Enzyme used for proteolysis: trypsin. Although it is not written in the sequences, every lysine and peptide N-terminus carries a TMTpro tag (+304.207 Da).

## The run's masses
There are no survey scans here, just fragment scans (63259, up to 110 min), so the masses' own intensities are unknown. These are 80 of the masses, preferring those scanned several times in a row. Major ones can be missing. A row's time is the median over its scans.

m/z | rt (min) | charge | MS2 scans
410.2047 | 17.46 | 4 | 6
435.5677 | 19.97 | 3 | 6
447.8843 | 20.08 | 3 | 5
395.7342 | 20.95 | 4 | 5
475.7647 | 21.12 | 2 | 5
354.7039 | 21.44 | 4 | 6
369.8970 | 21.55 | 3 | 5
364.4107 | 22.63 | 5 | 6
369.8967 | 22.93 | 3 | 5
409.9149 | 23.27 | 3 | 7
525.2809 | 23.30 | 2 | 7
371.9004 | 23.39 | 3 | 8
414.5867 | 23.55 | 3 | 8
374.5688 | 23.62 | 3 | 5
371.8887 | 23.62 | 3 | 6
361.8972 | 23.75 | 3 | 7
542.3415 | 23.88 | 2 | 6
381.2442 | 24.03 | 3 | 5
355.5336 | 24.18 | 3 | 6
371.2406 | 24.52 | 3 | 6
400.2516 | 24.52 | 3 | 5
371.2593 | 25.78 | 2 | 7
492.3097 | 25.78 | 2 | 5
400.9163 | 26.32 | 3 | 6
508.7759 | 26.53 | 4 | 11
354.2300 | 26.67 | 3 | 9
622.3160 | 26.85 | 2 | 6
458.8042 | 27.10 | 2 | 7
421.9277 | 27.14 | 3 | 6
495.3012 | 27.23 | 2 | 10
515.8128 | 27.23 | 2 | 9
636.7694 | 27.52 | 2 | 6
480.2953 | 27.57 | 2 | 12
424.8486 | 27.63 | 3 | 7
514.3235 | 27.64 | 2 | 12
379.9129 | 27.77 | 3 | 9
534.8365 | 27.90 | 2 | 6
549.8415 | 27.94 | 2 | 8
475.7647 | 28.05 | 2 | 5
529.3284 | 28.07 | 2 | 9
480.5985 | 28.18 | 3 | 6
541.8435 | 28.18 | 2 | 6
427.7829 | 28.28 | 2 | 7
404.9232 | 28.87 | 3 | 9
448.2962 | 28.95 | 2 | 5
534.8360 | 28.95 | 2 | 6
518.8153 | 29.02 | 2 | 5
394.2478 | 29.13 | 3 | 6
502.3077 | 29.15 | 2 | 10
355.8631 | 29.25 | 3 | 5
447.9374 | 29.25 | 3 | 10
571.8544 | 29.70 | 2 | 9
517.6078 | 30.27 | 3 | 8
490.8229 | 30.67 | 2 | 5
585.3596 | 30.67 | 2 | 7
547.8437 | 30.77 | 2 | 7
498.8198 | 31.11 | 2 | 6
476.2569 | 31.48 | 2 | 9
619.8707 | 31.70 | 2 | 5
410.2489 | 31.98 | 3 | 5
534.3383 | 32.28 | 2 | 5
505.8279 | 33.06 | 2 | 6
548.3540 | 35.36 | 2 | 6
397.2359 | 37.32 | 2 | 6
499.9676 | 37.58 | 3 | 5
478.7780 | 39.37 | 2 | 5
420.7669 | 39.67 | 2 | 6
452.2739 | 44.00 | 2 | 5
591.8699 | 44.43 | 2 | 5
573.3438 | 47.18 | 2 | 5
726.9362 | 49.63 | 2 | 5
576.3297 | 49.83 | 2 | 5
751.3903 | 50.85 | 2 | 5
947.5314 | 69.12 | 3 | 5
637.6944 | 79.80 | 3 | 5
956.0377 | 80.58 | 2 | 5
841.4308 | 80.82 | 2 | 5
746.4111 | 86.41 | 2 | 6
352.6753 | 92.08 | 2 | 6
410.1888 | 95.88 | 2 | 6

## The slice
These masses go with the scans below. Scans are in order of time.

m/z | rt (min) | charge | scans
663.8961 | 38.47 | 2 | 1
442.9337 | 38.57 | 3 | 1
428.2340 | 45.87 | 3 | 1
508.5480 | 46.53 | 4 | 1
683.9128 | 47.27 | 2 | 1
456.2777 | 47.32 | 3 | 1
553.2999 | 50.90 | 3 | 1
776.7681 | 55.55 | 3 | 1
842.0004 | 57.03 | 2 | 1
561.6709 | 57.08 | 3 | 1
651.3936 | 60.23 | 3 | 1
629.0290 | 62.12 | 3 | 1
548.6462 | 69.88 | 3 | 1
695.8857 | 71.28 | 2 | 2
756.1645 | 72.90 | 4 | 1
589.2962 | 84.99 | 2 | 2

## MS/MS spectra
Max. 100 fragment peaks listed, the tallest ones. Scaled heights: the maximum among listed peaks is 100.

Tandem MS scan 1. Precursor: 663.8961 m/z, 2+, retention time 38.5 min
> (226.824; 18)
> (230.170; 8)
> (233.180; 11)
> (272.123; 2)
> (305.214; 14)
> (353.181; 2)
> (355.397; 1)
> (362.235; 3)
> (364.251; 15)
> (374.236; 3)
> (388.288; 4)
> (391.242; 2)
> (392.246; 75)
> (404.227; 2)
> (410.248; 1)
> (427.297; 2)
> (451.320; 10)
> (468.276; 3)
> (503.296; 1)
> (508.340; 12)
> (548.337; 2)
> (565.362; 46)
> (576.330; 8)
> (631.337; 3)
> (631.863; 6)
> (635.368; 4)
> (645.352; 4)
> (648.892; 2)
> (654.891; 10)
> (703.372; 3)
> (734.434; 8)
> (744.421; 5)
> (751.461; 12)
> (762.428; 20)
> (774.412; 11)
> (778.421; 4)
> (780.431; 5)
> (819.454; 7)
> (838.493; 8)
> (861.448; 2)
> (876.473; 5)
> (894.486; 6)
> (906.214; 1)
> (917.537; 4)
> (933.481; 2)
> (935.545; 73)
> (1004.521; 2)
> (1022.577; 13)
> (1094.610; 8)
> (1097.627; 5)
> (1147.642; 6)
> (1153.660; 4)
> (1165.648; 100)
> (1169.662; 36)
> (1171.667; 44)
Ion assignments:
y_1	451.320
y_2	508.340
y_3	565.362
y_5	751.461
y_6	838.493
y_7	935.545
y_7(2+)	468.276
b_1	392.246
b_3	576.330
b_5	762.428
b_6	819.454
b_7	876.473
y_5-17	734.434
y_7-18	917.537
b_4-18	645.352
b_5-18	744.421
a_1	364.251
a_3	548.337
parent-18(2+)	654.891
PSS internal	272.123
tag ion	305.214
Ranking:
1. SPSSVGGK (99%)

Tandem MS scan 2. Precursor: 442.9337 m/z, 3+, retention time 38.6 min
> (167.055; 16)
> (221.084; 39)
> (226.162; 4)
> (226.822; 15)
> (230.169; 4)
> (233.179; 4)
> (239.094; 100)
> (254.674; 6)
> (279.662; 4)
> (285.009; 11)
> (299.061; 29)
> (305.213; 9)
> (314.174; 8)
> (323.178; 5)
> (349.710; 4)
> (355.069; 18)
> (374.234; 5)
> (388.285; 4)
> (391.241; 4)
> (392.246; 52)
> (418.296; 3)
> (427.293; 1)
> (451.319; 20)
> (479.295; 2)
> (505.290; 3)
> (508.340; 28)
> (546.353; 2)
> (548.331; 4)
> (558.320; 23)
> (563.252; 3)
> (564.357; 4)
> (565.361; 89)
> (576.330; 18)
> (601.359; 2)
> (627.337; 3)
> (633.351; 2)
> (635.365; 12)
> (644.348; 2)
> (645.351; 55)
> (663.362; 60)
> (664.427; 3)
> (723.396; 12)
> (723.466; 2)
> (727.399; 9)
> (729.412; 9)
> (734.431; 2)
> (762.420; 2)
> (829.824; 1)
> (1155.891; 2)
The same neutral mass as scan 1, in a different charge state and at about the same time. Recurring here: that scan's b_1, b_3, y_1, y_2 and y_3.
Ion assignments:
y_1	451.319
y_1(2+)	226.162
y_2	508.340
y_2(2+)	254.674
y_3	565.361
y_4	664.427
b_1	392.246
b_3	576.330
b_4	663.362
y_5-17	734.431
b_3-18	558.320
b_4-18	645.351
a_3	548.331
a_4	635.365
tag ion	305.213
Ranking:
1. SPSSVGGK (99%)

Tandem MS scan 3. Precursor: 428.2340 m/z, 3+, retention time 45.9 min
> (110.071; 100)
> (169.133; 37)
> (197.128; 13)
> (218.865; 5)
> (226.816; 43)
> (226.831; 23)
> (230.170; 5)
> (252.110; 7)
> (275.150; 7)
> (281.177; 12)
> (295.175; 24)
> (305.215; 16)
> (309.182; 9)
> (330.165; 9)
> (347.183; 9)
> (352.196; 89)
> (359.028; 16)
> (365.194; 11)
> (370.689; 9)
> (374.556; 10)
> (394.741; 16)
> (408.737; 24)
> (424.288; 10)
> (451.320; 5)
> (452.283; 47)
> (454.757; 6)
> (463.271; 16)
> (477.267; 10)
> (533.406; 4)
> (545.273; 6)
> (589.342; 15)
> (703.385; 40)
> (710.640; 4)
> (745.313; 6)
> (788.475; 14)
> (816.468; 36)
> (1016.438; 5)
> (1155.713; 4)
Ion assignments:
y_3	330.165
b_1	452.283
b_2	589.342
b_2(2+)	295.175
b_3	703.385
b_3(2+)	352.196
b_4	816.468
b_4(2+)	408.737
b_5(2+)	477.267
a_1	424.288
a_4	788.475
PV-28 internal	169.133
PV internal	197.128
HN internal	252.110
HNI internal	365.194
Imm-H	110.071
tag ion	305.215
Ranking:
1. FHNIHPVD (95%)

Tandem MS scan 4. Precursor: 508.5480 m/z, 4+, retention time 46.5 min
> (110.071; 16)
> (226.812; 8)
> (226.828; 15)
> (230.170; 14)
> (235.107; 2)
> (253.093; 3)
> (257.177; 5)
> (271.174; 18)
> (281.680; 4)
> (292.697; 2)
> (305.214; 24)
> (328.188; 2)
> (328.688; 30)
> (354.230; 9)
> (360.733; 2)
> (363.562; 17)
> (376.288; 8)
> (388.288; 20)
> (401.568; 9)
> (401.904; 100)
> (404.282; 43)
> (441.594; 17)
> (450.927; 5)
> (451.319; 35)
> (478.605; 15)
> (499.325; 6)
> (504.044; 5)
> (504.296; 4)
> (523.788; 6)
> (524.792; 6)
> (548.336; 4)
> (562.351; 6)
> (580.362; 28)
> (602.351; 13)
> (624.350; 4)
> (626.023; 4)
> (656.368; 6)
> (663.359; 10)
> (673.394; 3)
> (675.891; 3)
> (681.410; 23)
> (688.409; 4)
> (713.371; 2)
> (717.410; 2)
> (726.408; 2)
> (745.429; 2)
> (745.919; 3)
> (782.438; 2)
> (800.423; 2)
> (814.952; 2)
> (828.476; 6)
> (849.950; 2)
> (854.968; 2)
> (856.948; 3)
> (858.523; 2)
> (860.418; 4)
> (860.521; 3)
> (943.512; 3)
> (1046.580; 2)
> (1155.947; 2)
Ion assignments:
y_1	451.319
y_2	580.362
y_3	681.410
y_4	828.476
y_5	943.512
y_6(2+)	688.409
y_7(2+)	745.919
b_1	404.282
b_2(2+)	271.174
b_3	656.368
b_3(2+)	328.688
b_4(3+)	363.562
b_5(2+)	602.351
b_5(3+)	401.904
b_6(2+)	675.891
b_6(3+)	450.927
b_7(2+)	726.408
y_2-18	562.351
y_2-18(2+)	281.680
b_7-18(2+)	717.410
a_1	376.288
parent-18(4+)	504.044
HD internal	253.093
DK internal	548.336
DKD internal	663.359
HDKD internal	800.423
Imm-H	110.071
tag ion	305.214
parent-18(4+) iso1	504.296
Ranking:
1. VHDKDFTEK (99%)

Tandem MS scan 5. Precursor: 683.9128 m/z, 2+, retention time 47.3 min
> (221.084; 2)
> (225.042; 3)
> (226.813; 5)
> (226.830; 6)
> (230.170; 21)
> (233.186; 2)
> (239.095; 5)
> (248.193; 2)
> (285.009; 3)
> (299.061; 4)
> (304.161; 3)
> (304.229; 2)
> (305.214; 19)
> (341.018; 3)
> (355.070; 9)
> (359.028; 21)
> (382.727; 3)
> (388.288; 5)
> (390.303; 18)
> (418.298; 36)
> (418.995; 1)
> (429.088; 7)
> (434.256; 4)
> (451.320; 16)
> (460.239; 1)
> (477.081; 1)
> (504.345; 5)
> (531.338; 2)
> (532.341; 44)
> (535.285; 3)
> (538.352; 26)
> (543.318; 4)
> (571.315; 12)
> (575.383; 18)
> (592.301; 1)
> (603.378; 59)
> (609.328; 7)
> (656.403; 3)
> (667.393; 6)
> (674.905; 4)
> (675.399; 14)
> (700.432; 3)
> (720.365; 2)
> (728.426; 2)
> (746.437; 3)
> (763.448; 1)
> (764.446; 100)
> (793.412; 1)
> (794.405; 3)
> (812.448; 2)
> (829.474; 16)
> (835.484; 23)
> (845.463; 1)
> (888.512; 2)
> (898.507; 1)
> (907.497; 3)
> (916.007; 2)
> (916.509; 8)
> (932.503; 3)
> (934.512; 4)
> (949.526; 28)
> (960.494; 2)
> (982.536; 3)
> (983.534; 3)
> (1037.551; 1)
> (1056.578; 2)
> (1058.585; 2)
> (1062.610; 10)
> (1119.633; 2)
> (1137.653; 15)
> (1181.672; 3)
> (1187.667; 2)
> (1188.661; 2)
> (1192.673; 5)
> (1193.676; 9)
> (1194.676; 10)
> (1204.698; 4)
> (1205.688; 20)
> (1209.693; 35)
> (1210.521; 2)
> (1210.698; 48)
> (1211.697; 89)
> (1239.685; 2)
Ion assignments:
y_1	451.320
y_2	538.352
y_3	667.393
y_4	764.446
y_4(2+)	382.727
y_5	835.484
y_6	949.526
b_1	418.298
b_2	532.341
b_3	603.378
b_4	700.432
b_5	829.474
b_6	916.509
y_4-18	746.437
y_6-17	932.503
b_5-17	812.448
a_1	390.303
a_2	504.345
a_3	575.383
a_6	888.512
parent-18(2+)	674.905
parent-17(2+)	675.399
tag ion	305.214
Ranking:
1. LNAPESK (99%)

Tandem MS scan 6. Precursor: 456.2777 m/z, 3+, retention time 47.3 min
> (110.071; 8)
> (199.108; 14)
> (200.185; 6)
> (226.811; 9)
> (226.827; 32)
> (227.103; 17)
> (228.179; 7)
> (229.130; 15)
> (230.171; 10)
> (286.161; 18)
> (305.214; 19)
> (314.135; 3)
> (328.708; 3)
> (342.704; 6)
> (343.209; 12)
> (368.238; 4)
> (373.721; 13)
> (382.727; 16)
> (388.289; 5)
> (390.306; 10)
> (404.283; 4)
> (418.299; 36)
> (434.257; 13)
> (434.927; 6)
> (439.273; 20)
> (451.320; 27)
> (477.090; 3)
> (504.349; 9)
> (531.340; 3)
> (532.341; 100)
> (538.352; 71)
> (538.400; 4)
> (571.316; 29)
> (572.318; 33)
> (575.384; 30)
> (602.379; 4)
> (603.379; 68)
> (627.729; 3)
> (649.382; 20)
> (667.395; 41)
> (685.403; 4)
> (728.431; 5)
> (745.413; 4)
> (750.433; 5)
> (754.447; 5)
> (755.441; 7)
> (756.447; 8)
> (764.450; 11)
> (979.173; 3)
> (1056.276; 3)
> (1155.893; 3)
Same neutral mass as scan 5, in a different charge state and at about the same time. Shared peaks include that scan's b_1, b_2, b_3, y_1, y_2, y_3, y_4 and y_4(2+).
Ion assignments:
y_1	451.320
y_2	538.352
y_3	667.395
y_4	764.450
y_4(2+)	382.727
b_1	418.299
b_2	532.341
b_3	603.379
y_3-18	649.382
y_4-18(2+)	373.721
a_1	390.306
a_2	504.349
a_3	575.384
PE-28 internal	199.108
PE internal	227.103
PES internal	314.135
tag ion	305.214
Ranking:
1. LNAPESK (99%)

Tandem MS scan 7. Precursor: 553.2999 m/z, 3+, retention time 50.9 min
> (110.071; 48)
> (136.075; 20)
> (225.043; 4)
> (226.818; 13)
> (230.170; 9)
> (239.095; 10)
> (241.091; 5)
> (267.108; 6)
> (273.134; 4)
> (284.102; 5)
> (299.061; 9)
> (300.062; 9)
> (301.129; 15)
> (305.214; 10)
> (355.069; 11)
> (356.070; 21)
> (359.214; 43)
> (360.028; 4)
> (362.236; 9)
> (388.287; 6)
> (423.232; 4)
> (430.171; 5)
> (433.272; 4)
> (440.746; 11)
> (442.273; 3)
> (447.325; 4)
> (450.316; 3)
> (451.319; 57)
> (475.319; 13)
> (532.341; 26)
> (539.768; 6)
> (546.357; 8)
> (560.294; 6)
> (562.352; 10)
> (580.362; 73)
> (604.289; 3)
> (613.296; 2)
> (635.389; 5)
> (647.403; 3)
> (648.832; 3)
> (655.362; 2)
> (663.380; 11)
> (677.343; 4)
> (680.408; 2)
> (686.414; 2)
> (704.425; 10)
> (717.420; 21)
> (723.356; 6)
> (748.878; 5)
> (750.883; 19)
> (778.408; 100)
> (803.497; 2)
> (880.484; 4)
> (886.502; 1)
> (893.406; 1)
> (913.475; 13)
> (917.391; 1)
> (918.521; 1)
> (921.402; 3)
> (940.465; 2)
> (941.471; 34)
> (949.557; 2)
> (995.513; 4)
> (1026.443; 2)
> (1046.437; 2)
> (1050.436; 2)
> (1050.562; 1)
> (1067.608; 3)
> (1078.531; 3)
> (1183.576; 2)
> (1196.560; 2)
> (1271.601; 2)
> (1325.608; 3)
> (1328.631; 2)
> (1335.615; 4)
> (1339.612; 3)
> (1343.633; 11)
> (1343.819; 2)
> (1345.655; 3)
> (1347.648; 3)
Ion assignments:
y_1	451.319
y_2	580.362
y_3	717.420
y_3(2+)	359.214
y_4	880.484
y_4(2+)	440.746
y_5	995.513
y_7	1183.576
y_8(2+)	648.832
b_1	362.236
b_2	475.319
b_3	532.341
b_4	663.380
b_5	778.408
b_6	941.471
b_7	1078.531
b_7(2+)	539.768
b_8(2+)	604.289
y_2-18	562.352
a_2	447.325
a_4	635.389
a_6	913.475
HE internal	267.108
YH-28 internal	273.134
YH internal	301.129
YHE internal	430.171
Imm-H	110.071
Imm-Y	136.075
tag ion	305.214
Ranking:
1. GLGMDYHEK (99%)

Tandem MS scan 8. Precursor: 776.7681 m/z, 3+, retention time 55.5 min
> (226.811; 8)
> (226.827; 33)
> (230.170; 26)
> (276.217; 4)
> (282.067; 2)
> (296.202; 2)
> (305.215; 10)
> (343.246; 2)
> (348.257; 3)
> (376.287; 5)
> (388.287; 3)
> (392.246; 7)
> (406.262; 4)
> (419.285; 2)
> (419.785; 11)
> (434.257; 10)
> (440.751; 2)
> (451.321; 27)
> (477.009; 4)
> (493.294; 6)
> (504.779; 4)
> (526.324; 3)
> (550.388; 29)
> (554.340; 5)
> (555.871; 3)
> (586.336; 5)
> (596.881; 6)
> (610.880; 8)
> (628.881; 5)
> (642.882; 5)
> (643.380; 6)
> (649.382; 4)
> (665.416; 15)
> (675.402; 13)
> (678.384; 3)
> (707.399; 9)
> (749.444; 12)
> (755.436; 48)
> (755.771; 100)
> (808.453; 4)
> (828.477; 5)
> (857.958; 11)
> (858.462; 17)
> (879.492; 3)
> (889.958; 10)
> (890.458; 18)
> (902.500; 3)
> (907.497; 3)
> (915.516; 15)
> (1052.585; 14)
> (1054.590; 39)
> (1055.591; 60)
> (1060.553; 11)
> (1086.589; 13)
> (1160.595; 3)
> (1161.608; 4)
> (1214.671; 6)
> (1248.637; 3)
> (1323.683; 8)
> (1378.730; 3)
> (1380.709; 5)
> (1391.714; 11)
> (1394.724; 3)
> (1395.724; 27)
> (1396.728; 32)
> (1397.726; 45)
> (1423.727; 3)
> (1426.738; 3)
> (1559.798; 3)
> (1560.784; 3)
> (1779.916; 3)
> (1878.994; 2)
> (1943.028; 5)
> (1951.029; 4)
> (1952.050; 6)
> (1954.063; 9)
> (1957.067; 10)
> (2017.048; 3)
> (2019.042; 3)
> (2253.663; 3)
Ion assignments:
y_1	451.321
y_2	550.388
y_3	665.416
y_4	828.477
y_5	915.516
b_1	434.257
b_5(2+)	586.336
b_6(2+)	642.882
b_7(2+)	707.399
b_10(2+)	889.958
a_1	406.262
parent-64(3+)	755.436
tag ion	305.215
b_6(2+) iso1	643.380
parent-64(3+) iso1	755.771
b_10(2+) iso1	890.458
Ranking:
1. EKM[+15.9949]TGLESYDVK (99%)

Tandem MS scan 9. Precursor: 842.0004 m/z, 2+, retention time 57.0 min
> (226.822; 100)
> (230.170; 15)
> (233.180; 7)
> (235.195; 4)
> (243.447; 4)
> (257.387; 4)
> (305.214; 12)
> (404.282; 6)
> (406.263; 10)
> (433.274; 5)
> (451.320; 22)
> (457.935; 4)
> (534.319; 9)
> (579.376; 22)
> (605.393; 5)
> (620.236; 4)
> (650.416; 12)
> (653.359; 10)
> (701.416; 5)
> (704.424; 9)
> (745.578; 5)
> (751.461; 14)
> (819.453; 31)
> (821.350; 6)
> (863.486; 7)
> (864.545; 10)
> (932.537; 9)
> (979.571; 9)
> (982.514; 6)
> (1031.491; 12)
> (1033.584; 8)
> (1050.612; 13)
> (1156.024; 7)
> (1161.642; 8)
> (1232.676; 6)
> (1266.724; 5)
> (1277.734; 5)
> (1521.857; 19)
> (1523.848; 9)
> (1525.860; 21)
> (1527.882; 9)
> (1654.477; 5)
Ion assignments:
y_1	451.320
y_3	579.376
y_4	650.416
y_5	751.461
y_6	864.545
y_7	979.571
y_8	1050.612
y_10	1277.734
b_1	406.263
b_2	534.319
b_4	704.424
b_5	819.453
b_6	932.537
b_7	1033.584
b_9	1161.642
b_10	1232.676
a_3	605.393
tag ion	305.214
Ranking:
1. TQVADLTAGAK (99%)

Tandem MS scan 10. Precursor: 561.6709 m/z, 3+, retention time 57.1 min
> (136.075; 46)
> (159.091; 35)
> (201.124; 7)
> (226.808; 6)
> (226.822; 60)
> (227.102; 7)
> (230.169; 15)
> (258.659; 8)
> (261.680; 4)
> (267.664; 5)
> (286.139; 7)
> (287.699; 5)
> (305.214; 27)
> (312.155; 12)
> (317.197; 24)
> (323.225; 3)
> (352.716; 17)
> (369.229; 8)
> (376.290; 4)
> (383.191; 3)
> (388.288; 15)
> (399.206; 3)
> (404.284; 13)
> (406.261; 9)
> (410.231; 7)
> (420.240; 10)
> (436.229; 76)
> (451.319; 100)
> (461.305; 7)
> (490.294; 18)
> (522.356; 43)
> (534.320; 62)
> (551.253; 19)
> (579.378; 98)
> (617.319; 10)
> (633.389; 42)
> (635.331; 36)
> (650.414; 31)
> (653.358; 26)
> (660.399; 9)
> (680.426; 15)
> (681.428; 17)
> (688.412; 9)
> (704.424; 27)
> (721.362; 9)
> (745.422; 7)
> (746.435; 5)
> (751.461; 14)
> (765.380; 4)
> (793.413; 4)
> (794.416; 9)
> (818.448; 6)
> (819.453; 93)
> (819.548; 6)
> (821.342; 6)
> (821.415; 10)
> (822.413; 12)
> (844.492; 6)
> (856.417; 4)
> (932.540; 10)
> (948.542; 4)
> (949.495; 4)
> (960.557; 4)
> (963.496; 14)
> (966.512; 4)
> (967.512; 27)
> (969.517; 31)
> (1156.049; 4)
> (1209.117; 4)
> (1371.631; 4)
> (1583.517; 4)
Same neutral mass as scan 9, at another charge and at about the same time. Recurring here: that scan's b_2, b_4, b_5, b_6, y_1, y_3, y_4 and y_5.
Ion assignments:
y_1	451.319
y_2	522.356
y_2(2+)	261.680
y_3	579.378
y_4	650.414
y_5	751.461
y_7(2+)	490.294
b_1	406.261
b_2	534.320
b_3	633.389
b_4	704.424
b_5	819.453
b_6	932.540
y_4-17(2+)	317.197
VAD internal	286.139
tag ion	305.214
Ranking:
1. TQVADLTAGAK (99%)

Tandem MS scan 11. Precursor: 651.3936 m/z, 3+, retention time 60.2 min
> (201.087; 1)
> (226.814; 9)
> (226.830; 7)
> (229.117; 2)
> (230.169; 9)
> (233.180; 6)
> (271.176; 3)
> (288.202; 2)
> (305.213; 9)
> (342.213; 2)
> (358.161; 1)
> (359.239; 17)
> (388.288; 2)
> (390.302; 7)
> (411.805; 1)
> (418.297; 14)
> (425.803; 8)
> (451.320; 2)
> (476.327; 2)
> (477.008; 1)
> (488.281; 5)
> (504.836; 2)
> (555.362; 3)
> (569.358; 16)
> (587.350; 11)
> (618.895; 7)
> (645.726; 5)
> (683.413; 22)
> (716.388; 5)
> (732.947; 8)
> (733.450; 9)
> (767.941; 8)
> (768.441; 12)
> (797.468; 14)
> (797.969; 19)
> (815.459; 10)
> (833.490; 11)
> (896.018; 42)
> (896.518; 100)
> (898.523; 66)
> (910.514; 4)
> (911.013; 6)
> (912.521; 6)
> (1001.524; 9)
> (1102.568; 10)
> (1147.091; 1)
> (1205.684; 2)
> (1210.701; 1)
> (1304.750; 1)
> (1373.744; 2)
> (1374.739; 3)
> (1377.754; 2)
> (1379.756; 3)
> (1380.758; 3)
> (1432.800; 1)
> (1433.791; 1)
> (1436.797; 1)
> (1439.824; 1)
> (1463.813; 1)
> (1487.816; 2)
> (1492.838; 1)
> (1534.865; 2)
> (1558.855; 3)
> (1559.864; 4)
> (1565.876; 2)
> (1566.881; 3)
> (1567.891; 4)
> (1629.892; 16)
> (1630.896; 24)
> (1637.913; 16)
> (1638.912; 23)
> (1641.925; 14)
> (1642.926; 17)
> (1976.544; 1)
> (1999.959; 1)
Ion assignments:
y_2	288.202
y_3	359.239
y_4	488.281
y_5	587.350
y_6	716.388
y_7	815.459
y_9	1001.524
y_10	1102.568
y_11	1534.865
y_11(2+)	767.941
b_1	418.297
b_2(2+)	425.803
b_3(2+)	476.327
b_4(2+)	504.836
b_5(2+)	569.358
b_6(2+)	618.895
b_7(2+)	683.413
b_8(2+)	732.947
b_9(2+)	797.468
y_2-17	271.176
y_3-17	342.213
a_1	390.302
EVE internal	358.161
tag ion	305.213
b_8(2+) iso1	733.450
y_11(2+) iso1	768.441
b_9(2+) iso1	797.969
Ranking:
1. IKTGEVEVEAIR (99%)

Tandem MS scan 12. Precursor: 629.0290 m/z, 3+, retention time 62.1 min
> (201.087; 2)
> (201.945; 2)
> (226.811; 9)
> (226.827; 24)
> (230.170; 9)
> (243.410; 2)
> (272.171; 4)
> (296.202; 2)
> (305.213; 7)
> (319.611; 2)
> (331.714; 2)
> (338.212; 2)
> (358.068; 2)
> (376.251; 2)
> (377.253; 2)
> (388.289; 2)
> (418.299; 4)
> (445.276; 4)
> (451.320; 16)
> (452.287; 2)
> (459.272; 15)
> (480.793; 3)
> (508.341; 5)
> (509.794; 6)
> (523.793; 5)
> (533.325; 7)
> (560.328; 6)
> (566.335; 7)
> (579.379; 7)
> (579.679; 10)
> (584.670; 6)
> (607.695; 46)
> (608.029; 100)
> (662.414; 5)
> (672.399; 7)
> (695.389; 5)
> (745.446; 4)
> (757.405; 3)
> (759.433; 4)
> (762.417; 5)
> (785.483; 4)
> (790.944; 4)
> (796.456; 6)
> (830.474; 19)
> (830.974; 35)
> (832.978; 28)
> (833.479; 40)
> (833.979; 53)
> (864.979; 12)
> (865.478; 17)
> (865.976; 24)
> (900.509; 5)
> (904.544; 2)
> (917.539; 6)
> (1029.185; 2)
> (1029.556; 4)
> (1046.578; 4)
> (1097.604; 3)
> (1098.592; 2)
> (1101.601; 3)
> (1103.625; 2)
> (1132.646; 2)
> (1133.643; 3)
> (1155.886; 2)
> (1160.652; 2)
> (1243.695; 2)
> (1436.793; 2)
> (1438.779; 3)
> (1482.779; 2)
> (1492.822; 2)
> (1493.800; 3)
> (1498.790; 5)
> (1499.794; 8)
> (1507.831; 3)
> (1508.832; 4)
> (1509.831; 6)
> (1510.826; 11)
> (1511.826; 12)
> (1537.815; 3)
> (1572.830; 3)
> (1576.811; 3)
Ion assignments:
y_1	451.320
y_2	579.379
b_1	418.299
b_2	533.325
b_5	917.539
b_5(2+)	459.272
b_6	1046.578
b_6(2+)	523.793
y_3-64	662.414
y_5-64	904.544
y_7-64	1132.646
b_3-17	672.399
b_4-17	785.483
b_5-17	900.509
b_6-17	1029.556
parent-64(3+)	607.695
tag ion	305.213
y_7-64 iso1	1133.643
Ranking:
1. LDRIDELM[+15.9949]QK (90%)

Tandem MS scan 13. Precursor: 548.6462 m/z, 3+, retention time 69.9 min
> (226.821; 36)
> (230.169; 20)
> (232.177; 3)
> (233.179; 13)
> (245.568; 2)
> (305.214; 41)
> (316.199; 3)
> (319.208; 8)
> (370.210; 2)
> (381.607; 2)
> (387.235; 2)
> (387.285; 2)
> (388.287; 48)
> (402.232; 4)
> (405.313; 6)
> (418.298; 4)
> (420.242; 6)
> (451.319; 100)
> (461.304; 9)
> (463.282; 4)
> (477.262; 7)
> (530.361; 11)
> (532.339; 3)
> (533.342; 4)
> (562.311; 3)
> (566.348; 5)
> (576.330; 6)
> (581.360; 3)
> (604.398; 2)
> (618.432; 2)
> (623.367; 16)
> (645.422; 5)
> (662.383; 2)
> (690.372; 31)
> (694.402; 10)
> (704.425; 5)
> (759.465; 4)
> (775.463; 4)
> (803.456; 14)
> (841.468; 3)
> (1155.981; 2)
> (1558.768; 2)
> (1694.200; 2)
Ion assignments:
y_1	451.319
y_2	566.348
y_3	623.367
y_4	694.402
y_5	841.468
b_1	420.242
b_2	477.262
b_3	576.330
b_4	690.372
b_5	803.456
a_5	775.463
tag ion	305.214
Ranking:
1. N[+0.9840]GVNLFAGDK (99%)

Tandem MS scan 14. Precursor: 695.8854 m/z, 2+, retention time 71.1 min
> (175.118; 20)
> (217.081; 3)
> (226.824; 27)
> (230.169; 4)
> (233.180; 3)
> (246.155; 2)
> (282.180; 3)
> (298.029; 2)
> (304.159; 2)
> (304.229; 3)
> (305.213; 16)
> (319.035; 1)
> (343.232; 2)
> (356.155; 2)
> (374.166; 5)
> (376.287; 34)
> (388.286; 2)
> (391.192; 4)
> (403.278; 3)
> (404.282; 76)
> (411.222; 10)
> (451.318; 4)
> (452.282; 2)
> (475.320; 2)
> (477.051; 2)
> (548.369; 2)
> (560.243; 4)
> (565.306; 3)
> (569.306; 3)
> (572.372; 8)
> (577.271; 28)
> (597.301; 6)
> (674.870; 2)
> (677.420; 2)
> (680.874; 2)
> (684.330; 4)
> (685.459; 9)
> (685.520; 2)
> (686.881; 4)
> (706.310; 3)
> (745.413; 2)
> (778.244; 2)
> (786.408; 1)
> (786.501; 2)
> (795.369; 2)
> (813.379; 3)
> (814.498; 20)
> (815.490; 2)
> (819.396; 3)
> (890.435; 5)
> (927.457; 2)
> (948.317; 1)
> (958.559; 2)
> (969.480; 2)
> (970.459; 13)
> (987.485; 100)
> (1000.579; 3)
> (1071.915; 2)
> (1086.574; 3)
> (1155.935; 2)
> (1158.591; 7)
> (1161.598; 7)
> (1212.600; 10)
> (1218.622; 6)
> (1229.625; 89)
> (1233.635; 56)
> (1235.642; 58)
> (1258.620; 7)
Ion assignments:
y_1	175.118
y_2	304.159
y_3	391.192
y_4	577.271
y_5	706.310
y_6	819.396
y_7	890.435
y_8	987.485
b_1	404.282
b_3	572.372
b_4	685.459
b_5	814.498
b_6	1000.579
y_3-17	374.166
y_4-17	560.243
y_8-18	969.480
y_8-17	970.459
a_1	376.287
a_5	786.501
parent-18(2+)	686.881
SE internal	217.081
PAL internal	282.180
PALE internal	411.222
PALEW internal	597.301
PALEWS internal	684.330
tag ion	305.213
Ranking:
1. VPALEWSER (99%)

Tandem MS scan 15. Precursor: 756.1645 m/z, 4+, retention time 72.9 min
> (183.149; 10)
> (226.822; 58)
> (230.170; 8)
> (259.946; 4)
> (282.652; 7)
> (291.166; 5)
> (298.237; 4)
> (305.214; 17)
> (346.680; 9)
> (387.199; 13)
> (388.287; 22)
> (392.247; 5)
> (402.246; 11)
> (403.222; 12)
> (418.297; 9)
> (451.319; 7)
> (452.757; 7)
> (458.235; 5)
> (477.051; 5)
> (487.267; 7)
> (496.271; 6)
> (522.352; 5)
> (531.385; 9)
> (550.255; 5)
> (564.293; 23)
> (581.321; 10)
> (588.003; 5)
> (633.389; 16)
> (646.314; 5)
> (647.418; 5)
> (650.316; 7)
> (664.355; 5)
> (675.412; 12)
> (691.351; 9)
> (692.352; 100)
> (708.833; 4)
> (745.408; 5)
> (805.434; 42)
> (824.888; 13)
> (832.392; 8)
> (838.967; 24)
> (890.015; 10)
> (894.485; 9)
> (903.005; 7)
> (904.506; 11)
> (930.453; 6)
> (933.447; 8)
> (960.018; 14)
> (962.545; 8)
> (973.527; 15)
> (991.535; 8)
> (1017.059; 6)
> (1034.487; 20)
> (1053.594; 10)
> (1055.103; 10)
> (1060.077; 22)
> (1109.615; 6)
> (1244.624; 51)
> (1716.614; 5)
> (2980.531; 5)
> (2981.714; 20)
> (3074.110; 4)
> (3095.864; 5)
Ion assignments: no ion series assigned
Ranking: no peptide assigned

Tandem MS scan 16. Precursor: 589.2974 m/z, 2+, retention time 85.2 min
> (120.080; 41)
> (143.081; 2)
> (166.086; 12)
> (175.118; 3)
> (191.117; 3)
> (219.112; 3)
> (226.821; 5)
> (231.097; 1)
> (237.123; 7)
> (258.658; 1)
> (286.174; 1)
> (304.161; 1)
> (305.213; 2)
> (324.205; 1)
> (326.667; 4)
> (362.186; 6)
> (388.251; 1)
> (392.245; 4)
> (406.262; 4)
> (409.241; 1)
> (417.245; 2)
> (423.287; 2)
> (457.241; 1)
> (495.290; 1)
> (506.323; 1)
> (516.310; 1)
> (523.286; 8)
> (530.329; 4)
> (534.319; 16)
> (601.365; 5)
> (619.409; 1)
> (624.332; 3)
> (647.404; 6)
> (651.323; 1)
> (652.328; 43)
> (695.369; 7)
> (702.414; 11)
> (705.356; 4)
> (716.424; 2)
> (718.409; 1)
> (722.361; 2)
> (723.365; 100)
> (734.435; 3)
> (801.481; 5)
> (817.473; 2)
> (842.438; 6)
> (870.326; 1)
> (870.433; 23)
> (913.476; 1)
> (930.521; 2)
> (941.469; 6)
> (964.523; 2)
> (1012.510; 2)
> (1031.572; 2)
Ion assignments:
y_1	166.086
y_2	237.123
b_1	392.245
b_2	523.286
b_3	652.328
b_4	723.365
b_5	870.433
b_6	941.469
b_7	1012.510
y_2-18	219.112
b_4-18	705.356
a_2	495.290
a_3	624.332
a_4	695.369
a_5	842.438
a_6	913.476
AA internal	143.081
Imm-F	120.080
tag ion	305.213
Ranking:
1. SMEAFAAF (99%)

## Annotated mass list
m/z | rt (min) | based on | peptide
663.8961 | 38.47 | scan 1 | SPSSVGGK
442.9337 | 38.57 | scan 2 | SPSSVGGK
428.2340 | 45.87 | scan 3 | FHNIHPVD
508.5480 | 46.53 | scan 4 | VHDKDFTEK
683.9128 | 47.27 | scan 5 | LNAPESK
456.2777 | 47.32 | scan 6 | LNAPESK
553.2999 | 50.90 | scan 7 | GLGMDYHEK
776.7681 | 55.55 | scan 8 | EKM[+15.9949]TGLESYDVK
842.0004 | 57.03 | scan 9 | TQVADLTAGAK
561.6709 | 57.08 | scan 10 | TQVADLTAGAK
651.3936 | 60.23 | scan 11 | IKTGEVEVEAIR
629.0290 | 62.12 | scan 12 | LDRIDELM[+15.9949]QK
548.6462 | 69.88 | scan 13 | N[+0.9840]GVNLFAGDK
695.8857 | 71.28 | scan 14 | VPALEWSER
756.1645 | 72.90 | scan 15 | unknown
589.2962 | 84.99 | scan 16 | SMEAFAAF